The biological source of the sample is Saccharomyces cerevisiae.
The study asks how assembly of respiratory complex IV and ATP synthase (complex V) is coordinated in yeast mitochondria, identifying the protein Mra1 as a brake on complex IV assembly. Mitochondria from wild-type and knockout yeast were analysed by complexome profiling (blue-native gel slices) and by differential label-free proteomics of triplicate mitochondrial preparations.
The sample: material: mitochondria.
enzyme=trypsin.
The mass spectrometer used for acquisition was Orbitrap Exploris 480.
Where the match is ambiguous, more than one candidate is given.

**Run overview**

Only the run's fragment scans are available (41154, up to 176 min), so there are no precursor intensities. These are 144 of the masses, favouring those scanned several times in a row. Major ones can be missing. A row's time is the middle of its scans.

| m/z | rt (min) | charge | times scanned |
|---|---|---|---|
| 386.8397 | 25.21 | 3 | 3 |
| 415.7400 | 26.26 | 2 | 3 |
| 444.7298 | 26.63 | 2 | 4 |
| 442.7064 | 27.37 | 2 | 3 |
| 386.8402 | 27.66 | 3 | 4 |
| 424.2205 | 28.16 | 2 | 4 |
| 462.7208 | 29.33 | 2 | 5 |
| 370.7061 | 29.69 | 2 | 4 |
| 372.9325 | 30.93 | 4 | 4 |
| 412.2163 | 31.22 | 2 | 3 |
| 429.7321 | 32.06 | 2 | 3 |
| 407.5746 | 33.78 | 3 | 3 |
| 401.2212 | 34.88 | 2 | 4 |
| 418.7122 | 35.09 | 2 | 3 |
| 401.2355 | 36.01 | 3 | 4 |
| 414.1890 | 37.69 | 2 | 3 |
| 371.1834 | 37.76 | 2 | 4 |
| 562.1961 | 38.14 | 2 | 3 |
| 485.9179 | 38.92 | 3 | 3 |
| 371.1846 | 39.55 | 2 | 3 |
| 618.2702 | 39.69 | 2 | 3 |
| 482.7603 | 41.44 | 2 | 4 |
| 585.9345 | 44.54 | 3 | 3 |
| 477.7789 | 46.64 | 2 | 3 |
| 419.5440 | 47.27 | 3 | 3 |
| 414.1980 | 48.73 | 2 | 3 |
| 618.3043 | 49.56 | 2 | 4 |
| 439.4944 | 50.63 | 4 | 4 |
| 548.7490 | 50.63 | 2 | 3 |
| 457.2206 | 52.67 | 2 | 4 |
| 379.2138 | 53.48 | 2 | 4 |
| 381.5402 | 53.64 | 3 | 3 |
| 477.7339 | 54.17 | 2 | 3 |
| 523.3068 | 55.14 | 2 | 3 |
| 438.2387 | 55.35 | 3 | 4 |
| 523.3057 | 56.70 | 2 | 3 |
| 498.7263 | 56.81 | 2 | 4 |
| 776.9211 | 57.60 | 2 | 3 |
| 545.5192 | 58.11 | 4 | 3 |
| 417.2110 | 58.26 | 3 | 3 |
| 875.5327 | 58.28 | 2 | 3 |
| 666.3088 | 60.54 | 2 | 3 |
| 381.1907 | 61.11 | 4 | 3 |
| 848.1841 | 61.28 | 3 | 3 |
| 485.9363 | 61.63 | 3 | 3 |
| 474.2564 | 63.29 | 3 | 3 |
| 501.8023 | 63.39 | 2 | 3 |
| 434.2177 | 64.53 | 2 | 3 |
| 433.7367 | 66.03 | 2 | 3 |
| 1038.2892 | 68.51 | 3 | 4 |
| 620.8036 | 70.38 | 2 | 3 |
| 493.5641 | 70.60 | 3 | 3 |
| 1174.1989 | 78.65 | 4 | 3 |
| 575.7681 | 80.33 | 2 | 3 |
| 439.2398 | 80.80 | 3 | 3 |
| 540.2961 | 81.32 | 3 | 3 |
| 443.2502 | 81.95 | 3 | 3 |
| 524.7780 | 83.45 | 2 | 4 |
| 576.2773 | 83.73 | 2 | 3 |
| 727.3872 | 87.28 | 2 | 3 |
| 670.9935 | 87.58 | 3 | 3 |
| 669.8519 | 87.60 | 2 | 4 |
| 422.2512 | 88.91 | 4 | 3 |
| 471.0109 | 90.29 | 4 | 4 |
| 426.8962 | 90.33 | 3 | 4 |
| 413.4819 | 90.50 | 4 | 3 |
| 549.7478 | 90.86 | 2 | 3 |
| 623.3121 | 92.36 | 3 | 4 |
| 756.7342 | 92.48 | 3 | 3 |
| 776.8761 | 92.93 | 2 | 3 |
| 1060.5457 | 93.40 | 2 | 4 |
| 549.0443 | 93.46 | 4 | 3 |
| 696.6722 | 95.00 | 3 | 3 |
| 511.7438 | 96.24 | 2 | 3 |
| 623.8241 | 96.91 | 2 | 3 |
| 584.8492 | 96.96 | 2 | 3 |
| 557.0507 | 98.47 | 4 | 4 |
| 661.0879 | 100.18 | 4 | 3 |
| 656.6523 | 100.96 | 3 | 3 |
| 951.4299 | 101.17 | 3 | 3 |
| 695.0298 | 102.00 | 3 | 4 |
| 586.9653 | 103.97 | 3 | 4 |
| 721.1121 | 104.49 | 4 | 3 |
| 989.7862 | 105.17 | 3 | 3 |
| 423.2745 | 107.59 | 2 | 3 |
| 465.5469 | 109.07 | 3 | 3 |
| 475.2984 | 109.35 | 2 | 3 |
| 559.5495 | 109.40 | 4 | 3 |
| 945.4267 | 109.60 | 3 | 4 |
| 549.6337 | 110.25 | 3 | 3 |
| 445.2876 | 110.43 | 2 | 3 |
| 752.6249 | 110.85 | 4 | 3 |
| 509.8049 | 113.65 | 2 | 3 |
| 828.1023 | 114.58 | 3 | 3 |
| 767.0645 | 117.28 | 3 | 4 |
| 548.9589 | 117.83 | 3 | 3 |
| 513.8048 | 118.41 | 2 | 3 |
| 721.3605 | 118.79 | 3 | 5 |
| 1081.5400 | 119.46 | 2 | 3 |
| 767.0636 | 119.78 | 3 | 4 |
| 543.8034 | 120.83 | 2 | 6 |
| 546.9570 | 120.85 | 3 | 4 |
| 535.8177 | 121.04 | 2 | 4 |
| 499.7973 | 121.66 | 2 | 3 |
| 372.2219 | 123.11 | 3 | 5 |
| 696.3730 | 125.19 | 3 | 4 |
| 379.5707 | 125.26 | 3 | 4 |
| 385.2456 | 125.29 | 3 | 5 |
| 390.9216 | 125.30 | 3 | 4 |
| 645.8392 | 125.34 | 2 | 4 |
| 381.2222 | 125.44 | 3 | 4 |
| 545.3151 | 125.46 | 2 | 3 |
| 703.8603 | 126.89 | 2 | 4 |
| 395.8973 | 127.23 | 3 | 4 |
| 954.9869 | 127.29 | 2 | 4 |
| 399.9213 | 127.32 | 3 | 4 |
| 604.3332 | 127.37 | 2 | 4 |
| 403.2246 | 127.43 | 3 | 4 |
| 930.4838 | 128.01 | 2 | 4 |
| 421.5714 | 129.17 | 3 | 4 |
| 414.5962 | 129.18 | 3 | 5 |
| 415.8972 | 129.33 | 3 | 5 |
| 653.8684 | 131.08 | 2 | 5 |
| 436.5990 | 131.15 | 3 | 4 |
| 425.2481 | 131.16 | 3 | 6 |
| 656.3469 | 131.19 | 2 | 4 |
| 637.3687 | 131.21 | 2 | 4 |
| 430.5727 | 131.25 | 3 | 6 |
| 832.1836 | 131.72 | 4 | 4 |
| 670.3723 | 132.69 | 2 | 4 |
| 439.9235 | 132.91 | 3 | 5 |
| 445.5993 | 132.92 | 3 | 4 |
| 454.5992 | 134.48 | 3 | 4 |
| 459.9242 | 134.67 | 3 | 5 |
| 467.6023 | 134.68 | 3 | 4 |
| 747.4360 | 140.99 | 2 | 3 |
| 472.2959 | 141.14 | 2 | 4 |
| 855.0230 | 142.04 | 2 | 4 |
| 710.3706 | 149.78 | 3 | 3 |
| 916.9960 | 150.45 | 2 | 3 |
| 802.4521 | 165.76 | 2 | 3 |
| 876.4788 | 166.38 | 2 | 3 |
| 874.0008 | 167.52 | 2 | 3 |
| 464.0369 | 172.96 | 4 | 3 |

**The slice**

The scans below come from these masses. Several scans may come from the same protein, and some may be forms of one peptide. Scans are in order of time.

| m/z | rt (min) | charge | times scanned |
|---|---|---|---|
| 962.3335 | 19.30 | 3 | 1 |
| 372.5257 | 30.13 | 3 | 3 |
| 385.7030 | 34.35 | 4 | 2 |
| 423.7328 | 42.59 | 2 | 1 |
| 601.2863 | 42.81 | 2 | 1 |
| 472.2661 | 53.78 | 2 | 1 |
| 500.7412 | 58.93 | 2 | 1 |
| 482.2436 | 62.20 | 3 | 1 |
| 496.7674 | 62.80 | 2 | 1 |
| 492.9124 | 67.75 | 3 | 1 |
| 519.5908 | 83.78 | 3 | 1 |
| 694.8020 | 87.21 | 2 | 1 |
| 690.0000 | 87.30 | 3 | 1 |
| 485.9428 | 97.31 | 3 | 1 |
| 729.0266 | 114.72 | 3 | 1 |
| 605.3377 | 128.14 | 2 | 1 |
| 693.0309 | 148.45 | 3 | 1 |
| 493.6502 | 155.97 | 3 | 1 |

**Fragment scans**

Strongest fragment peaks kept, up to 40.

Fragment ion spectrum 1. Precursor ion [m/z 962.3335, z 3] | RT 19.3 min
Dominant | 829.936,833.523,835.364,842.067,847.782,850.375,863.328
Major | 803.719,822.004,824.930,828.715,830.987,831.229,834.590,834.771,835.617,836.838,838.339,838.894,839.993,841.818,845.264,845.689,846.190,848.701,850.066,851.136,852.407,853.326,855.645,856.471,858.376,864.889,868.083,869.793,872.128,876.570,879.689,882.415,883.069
Peak identities: none
First choice: unknown

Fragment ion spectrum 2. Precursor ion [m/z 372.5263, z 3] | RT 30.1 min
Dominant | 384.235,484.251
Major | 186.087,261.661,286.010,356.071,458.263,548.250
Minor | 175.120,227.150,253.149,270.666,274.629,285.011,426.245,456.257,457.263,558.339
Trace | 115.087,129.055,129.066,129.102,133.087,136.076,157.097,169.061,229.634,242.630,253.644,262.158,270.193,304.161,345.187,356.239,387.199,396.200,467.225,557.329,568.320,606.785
Peak identities:
  175.120 y1 +R
  304.161 y2 +E
  548.250 y4 +PM[+15.9949]
  274.629 y4^2
  270.193 b2 +LR
  384.235 b3 +N
  568.320 b5 +PS
  387.199 y3-64
  484.251 y4-64
  242.630 y4-64^2
  356.239 a3
First choice: LRNPSPM[+15.9949]ER 0.99
Source protein: Meiotic sister-chromatid recombination protein 6, mitochondrial (MSC6, Q08818)

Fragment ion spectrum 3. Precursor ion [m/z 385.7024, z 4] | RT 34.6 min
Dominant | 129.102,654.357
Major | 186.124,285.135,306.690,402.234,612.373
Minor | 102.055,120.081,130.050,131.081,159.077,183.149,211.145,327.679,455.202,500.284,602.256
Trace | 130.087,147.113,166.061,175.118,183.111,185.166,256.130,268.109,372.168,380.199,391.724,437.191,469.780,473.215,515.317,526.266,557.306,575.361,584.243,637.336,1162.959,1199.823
Peak identities:
  147.113 y1 +K
  500.284 y4 +PQQ
  557.306 y5 +G
  654.357 y6 +P
  327.679 y6^2
  391.724 y7^2 +K
  469.780 y9^2 +VG
  285.135 b2 +FH
  372.168 b3 +S
  473.215 b4 +T
  602.256 b5 +E
  129.102 y1-18
  130.087 y1-17
  637.336 y6-17
  455.202 b4-18
  584.243 b5-18
  102.055 imm. E
  120.081 imm. F
First choice: FHSTEVGKPGPQQK 0.99
Source protein: External NADH-ubiquinone oxidoreductase 2, mitochondrial (NDE2, Q07500)

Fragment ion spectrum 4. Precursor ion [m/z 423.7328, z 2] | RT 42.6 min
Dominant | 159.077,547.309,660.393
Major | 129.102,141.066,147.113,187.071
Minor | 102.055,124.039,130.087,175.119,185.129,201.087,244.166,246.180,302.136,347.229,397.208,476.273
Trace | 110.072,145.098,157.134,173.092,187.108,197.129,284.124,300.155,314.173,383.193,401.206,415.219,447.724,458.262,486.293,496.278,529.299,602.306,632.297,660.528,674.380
Peak identities:
  147.113 y1 +K
  246.180 y2 +V
  347.229 y3 +T
  476.273 y4 +E
  547.309 y5 +A
  660.393 y6 +L
  187.071 b2 +GE
  300.155 b3 +L
  129.102 y1-18
  130.087 y1-17
  458.262 y4-18
  529.299 y5-18
  159.077 a2
  415.219 prec-17^2
  157.134 LA-28 internal
  173.092 AE-28 internal
  185.129 LA internal
  201.087 AE internal
  284.124 AET-18 internal
  302.136 AET internal
  314.173 ELA internal
  401.206 AETV internal
  102.055 imm. E
First choice: GELAETVK 0.99
Source protein: Meiotic sister-chromatid recombination protein 6, mitochondrial (MSC6, Q08818)

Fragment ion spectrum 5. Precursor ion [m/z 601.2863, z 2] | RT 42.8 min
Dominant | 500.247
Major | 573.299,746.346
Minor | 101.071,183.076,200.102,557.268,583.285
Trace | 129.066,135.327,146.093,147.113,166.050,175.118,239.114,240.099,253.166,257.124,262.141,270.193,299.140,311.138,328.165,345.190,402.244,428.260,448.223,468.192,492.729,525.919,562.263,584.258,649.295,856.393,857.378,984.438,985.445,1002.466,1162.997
Peak identities:
  147.113 y1 +K
  262.141 y2 +D
  448.223 y3 +W
  562.263 y4 +N
  649.295 y5 +S
  746.346 y6 +P
  1002.466 y8 +QQ
  200.102 b2 +AQ
  328.165 b3 +Q
  856.393 y7-18
  857.378 y7-17
  985.445 y8-17
  492.729 y8-18^2
  183.076 b2-17
  311.138 b3-17
  101.071 imm. Q
First choice: AQQQPSNWDK 0.99
Source protein: Protein MGR2 (MGR2, Q02889)

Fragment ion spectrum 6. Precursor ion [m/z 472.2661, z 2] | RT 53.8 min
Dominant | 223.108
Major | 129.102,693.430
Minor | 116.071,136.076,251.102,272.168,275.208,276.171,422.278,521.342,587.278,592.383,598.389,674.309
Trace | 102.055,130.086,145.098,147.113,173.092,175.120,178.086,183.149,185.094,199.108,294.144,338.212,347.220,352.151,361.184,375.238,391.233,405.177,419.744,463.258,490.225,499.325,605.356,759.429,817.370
Peak identities:
  147.113 y1 +K
  275.208 y2 +K
  422.278 y3 +F
  521.342 y4 +V
  592.383 y5 +A
  693.430 y6 +T
  347.220 y6^2
  251.102 b2 +SY
  352.151 b3 +T
  129.102 y1-18
  130.086 y1-17
  338.212 y6-18^2
  419.744 y7-18^2
  405.177 b4-18
  223.108 a2
  463.258 prec-18^2
  145.098 TA-28 internal
  173.092 TA internal
  276.171 FK internal
  375.238 VFK internal
  136.076 imm. Y
First choice: SYTAVFKK 0.99
Source protein: External NADH-ubiquinone oxidoreductase 2, mitochondrial (NDE2, Q07500)

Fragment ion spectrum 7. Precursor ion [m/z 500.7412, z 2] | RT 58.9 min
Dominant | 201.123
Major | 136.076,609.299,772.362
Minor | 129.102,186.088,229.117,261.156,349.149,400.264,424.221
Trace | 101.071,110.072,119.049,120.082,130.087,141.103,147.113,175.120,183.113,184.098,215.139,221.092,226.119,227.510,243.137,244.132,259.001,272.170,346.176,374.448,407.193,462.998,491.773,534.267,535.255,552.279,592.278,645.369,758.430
Peak identities:
  147.113 y1 +K
  261.156 y2 +N
  424.221 y3 +Y
  552.279 y4 +Q
  609.299 y5 +G
  772.362 y6 +Y
  229.117 b2 +DL
  129.102 y1-18
  130.087 y1-17
  244.132 y2-17
  407.193 y3-17
  534.267 y4-18
  535.255 y4-17
  592.278 y5-17
  201.123 a2
  186.088 GQ internal
  221.092 YG internal
  349.149 YGQ internal
  101.071 imm. Q
  136.076 imm. Y
First choice: DLYGQYNK 0.99
Source protein: Meiotic sister-chromatid recombination protein 6, mitochondrial (MSC6, Q08818)

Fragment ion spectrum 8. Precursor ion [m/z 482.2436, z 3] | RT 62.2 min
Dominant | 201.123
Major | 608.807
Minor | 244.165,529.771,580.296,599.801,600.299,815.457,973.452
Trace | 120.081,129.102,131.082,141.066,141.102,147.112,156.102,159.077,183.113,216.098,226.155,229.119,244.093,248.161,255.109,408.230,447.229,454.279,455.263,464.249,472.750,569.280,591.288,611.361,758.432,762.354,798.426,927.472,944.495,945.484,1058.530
Peak identities:
  147.112 y1 +K
  244.165 y2 +P
  455.263 y4 +PN
  611.361 y5 +R
  758.432 y6 +F
  815.457 y7 +G
  408.230 y7^2
  944.495 y8 +E
  472.750 y8^2
  1058.530 y9 +N
  529.771 y9^2
  580.296 y10^2 +T
  608.807 y11^2 +G
  229.119 b2 +DL
  129.102 y1-18
  226.155 y2-18
  798.426 y7-17
  927.472 y8-17
  599.801 y11-18^2
  600.299 y11-17^2
  201.123 a2
  131.082 GT-28 internal
  141.066 GT-18 internal
  159.077 GT internal
  216.098 TN internal
  244.093 NE internal
  120.081 imm. F
First choice: DLGTNEGFRPNPK 0.99
Source protein: Meiotic sister-chromatid recombination protein 6, mitochondrial (MSC6, Q08818)

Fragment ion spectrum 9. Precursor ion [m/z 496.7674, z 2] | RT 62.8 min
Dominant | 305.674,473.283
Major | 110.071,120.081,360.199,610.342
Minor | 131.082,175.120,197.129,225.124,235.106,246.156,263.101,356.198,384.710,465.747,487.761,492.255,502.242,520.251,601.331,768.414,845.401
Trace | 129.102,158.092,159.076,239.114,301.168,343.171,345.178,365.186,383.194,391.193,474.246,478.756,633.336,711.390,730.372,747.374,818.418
Peak identities:
  175.120 y1 +R
  246.156 y2 +A
  360.199 y3 +N
  473.283 y4 +L
  610.342 y5 +H
  305.674 y5^2
  711.390 y6 +T
  356.198 y6^2
  768.414 y7 +G
  384.710 y7^2
  225.124 b2 +[-17.0265]-QL
  383.194 b4 +GT
  520.251 b5 +H
  633.336 b6 +L
  747.374 b7 +N
  818.418 b8 +A
  158.092 y1-17
  343.171 y3-17
  365.186 b4-18
  502.242 b5-18
  197.129 a2
  492.255 a5
  487.761 prec-18^2
  131.082 GT-28 internal
  159.076 GT internal
  239.114 TH internal
  110.071 imm. H
First choice: [-17.0265]-QLGTHLNAR 0.99
Source protein: Meiotic sister-chromatid recombination protein 6, mitochondrial (MSC6, Q08818)

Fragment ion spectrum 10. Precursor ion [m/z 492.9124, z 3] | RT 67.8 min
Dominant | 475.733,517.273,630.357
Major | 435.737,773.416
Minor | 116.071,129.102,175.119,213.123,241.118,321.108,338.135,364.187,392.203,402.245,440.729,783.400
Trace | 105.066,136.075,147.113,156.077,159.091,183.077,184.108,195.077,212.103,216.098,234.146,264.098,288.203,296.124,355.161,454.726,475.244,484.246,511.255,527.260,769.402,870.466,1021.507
Peak identities:
  147.113 y1 +K
  1021.507 y8
  511.255 y8^2
  129.102 y1-18
  183.077 b2-17
  159.091 imm. W
First choice: AQQQPSNWDKFK 0.40; or something unlisted 0.60
Source protein: Protein MGR2 (MGR2, Q02889), if the peptide is right

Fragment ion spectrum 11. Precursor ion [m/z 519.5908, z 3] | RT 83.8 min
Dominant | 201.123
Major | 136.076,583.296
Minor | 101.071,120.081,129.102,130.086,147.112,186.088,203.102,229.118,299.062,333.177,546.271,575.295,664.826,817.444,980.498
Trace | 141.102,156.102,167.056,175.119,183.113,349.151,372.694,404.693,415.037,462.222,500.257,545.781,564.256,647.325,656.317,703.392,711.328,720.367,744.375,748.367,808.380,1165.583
Compared with scan 7, the neutral mass is about 556.28 Da heavier. Recurring here: that scan's b2 and y1. Moved by the same mass: scan 7's y2 to 817.444 (y7 here), y3 to 980.498 (y8 here), y5 to 1165.583 (y10 here).
Peak identities:
  147.112 y1 +K
  333.177 y3 +GE
  462.222 y4 +E
  575.295 y5 +L
  703.392 y6 +K
  817.444 y7 +N
  980.498 y8 +Y
  1165.583 y10 +GQ
  583.296 y10^2
  664.826 y11^2 +Y
  229.118 b2 +DL
  129.102 y1-18
  130.086 y1-17
  545.781 y9-18^2
  546.271 y9-17^2
  656.317 y11-17^2
  201.123 a2
  186.088 GQ internal
  349.151 YGQ internal
  101.071 imm. Q
  136.076 imm. Y
First choice: DLYGQYNKLEGEK 0.99
Source protein: Meiotic sister-chromatid recombination protein 6, mitochondrial (MSC6, Q08818)

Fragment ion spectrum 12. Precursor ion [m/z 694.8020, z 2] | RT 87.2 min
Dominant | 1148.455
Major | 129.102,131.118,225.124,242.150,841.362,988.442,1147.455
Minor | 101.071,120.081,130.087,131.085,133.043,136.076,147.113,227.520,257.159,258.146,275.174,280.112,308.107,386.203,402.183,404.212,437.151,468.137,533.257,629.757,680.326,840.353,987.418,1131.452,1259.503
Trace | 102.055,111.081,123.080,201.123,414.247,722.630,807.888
Peak identities:
  147.113 y1 +K
  275.174 y2 +Q
  404.212 y3 +E
  533.257 y4 +E
  680.326 y5 +F
  840.353 y6 +C[+57.0215]
  987.418 y7 +F
  1147.455 y8 +C[+57.0215]
  242.150 b2 +IQ
  402.183 b3 +C[+57.0215]
  129.102 y1-18
  130.087 y1-17
  257.159 y2-18
  258.146 y2-17
  386.203 y3-18
  629.757 y9-17^2
  225.124 b2-17
  280.112 C[+57.0215]F-28 internal
  308.107 C[+57.0215]F internal
  437.151 C[+57.0215]FE internal
  468.137 C[+57.0215]FC[+57.0215] internal
  101.071 imm. Q
  102.055 imm. E
  120.081 imm. F
  133.043 imm. C(cam)
First choice: IQC[+57.0215]FC[+57.0215]FEEQK 0.99
Source protein: Cytochrome c oxidase assembly protein COX11, mitochondrial (COX11, P19516)

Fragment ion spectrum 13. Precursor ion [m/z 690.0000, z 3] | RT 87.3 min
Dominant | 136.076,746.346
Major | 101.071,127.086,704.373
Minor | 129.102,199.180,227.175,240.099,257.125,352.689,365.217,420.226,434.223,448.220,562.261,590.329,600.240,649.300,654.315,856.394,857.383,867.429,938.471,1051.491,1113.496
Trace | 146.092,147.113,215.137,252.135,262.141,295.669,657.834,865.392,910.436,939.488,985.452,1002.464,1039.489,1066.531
Relative to scan 5, this peptide measures about 866.42 Da heavier. The peaks in common include scan 5's y1, y2, y3, y4, y5, y6 and y8. Moved by the same mass: scan 5's b2 to 1066.531 (b9 here).
Peak identities:
  147.113 y1 +K
  262.141 y2 +D
  448.220 y3 +W
  562.261 y4 +N
  649.300 y5 +S
  746.346 y6 +P
  1002.464 y8 +QQ
  252.135 b2 +[+57.0215]-PP
  365.217 b3 +L
  590.329 b5 +PQ
  704.373 b6 +N
  867.429 b7 +Y
  938.471 b8 +A
  1066.531 b9 +Q
  129.102 y1-18
  856.394 y7-18
  857.383 y7-17
  1113.496 y9-17
  127.086 a1
  257.125 QQ internal
  600.240 PSNWD internal
  101.071 imm. Q
  136.076 imm. Y
First choice: [+57.0215]-PPLPQNYAQQQPSNWDK 0.70; or something unlisted 0.30
Source protein: Protein MGR2 (MGR2, Q02889), if the peptide is right

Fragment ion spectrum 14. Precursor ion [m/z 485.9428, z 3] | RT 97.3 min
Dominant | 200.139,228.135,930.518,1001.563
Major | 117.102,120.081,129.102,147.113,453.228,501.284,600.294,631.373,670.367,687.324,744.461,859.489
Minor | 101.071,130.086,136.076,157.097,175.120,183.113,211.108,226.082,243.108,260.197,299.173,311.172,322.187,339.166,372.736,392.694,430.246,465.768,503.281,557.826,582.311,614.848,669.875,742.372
Peak identities:
  147.113 y1 +K
  260.197 y2 +L
  503.281 y4 +NE
  631.373 y5 +K
  744.461 y6 +L
  372.736 y6^2
  859.489 y7 +D
  430.246 y7^2
  930.518 y8 +A
  465.768 y8^2
  1001.563 y9 +A
  501.284 y9^2
  557.826 y10^2 +L
  614.848 y11^2 +N
  228.135 b2 +VQ
  129.102 y1-18
  130.086 y1-17
  669.875 y12-18^2
  670.367 y12-17^2
  211.108 b2-17
  200.139 a2
  243.108 QN internal
  299.173 NLA internal
  101.071 imm. Q
First choice: VQNLAADLKNELK 0.99
Source protein: Meiotic sister-chromatid recombination protein 6, mitochondrial (MSC6, Q08818)

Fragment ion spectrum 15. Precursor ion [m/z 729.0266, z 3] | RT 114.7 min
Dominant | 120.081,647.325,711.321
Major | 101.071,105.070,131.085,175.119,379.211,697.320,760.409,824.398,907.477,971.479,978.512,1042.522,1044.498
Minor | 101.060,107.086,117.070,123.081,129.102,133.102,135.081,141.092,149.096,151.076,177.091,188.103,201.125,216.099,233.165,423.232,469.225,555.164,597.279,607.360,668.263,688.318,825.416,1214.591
Peak identities:
  175.119 y1 +R
  469.225 y3 +FM[+15.9949]
  597.279 y4 +Q
  711.321 y5 +N
  824.398 y6 +I
  971.479 y7 +F
  1042.522 y8 +A
  216.099 b2 +NT
  1044.498 b9
  1214.591 b11 +VA
  647.325 y5-64
  760.409 y6-64
  907.477 y7-64
  978.512 y8-64
  188.103 a2
  101.071 imm. Q
  120.081 imm. F
First choice: NTQQLSDKEVAFINQFM[+15.9949]R 0.99
Source protein: Meiotic sister-chromatid recombination protein 6, mitochondrial (MSC6, Q08818)

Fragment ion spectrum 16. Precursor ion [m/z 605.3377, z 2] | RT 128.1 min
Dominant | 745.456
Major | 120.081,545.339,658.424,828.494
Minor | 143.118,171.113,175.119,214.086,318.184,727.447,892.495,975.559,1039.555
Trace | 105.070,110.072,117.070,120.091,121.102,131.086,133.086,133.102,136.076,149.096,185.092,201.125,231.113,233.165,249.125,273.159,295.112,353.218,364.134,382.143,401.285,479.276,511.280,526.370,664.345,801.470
Peak identities:
  175.119 y1 +R
  401.285 y3 +II
  545.339 y5 +GS
  658.424 y6 +I
  745.456 y7 +S
  892.495 y8 +M[+15.9949]
  1039.555 y9 +F
  171.113 b2 +GL
  318.184 b3 +F
  727.447 y7-18
  828.494 y8-64
  975.559 y9-64
  511.280 y9-18^2
  143.118 a2
  201.125 SI internal
  295.112 FM[+15.9949] internal
  364.134 FM[+15.9949]S-18 internal
  382.143 FM[+15.9949]S internal
  120.081 imm. F
First choice: GLFM[+15.9949]SIGSIIR 0.99
Source protein: Protein MGR2 (MGR2, Q02889)

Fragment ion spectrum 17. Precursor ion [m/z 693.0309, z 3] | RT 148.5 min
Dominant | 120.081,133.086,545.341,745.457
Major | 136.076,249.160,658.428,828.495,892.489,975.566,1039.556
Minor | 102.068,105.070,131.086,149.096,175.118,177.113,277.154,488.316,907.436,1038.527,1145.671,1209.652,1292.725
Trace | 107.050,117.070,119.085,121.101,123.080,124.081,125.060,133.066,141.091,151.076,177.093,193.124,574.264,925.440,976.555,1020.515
Compared with scan 16, the neutral mass is about 867.41 Da heavier. Recurring here: that scan's y1, y5, y6, y7, y8 and y9. Shifted by that mass: that scan's b2 to 1038.527 (b11 here).
Peak identities:
  175.118 y1 +R
  488.316 y4 +SII
  545.341 y5 +G
  658.428 y6 +I
  745.457 y7 +S
  892.489 y8 +M[+15.9949]
  1039.556 y9 +F
  1209.652 y11 +GL
  277.154 b2 +YI
  925.440 b10
  1038.527 b11 +L
  828.495 y8-64
  975.566 y9-64
  1145.671 y11-64
  1292.725 y12-64
  907.436 b10-18
  1020.515 b11-18
  249.160 a2
  120.081 imm. F
  136.076 imm. Y
First choice: YIAGSAGTFGLFM[+15.9949]SIGSIIR 0.99
Source protein: Protein MGR2 (MGR2, Q02889)

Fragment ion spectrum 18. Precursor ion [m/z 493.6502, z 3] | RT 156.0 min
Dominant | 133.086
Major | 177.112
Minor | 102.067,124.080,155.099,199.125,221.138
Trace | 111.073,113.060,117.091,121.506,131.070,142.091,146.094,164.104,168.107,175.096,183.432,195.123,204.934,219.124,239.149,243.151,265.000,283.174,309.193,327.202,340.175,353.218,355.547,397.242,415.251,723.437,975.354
Peak identities: none
First choice: unknown

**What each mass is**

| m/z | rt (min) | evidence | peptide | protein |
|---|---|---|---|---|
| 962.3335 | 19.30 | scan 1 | unassigned | - |
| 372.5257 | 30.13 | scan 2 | LRNPSPM[+15.9949]ER | MSC6 |
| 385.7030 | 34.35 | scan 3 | FHSTEVGKPGPQQK | NDE2 |
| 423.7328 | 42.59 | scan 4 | GELAETVK | MSC6 |
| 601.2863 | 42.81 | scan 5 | AQQQPSNWDK | MGR2 |
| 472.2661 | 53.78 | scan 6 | SYTAVFKK | NDE2 |
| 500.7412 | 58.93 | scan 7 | DLYGQYNK | MSC6 |
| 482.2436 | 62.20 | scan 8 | DLGTNEGFRPNPK | MSC6 |
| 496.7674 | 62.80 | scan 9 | [-17.0265]-QLGTHLNAR | MSC6 |
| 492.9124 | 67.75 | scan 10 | AQQQPSNWDKFK (only a guess) | MGR2, if the peptide is right |
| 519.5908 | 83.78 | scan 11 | DLYGQYNKLEGEK | MSC6 |
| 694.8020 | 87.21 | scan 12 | IQC[+57.0215]FC[+57.0215]FEEQK | COX11 |
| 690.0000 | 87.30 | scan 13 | [+57.0215]-PPLPQNYAQQQPSNWDK (uncertain) | MGR2, if the peptide is right |
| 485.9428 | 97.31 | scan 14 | VQNLAADLKNELK | MSC6 |
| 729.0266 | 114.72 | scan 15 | NTQQLSDKEVAFINQFM[+15.9949]R | MSC6 |
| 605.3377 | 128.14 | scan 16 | GLFM[+15.9949]SIGSIIR | MGR2 |
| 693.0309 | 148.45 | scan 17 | YIAGSAGTFGLFM[+15.9949]SIGSIIR | MGR2 |
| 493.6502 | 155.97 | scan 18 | unassigned | - |

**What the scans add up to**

- Scans 2, 4, 7, 8, 9, 11, 14 and 15: 8 peptides of Meiotic sister-chromatid recombination protein 6, mitochondrial (MSC6, Q08818). These scans cover residues 57-69, 93-101, 282-294, 429-436, 538-546 and 644-674 of its 692 residues.
- Scans 3 and 6: 2 peptides of External NADH-ubiquinone oxidoreductase 2, mitochondrial (NDE2, Q07500). These scans cover residues 27-40 and 44-51 of its 545 residues.
- Scans 5, 16 and 17: 3 peptides of Protein MGR2 (MGR2, Q02889). These scans cover residues 9-18 and 59-78 of its 113 residues. Scans 10 and 13 may belong here too.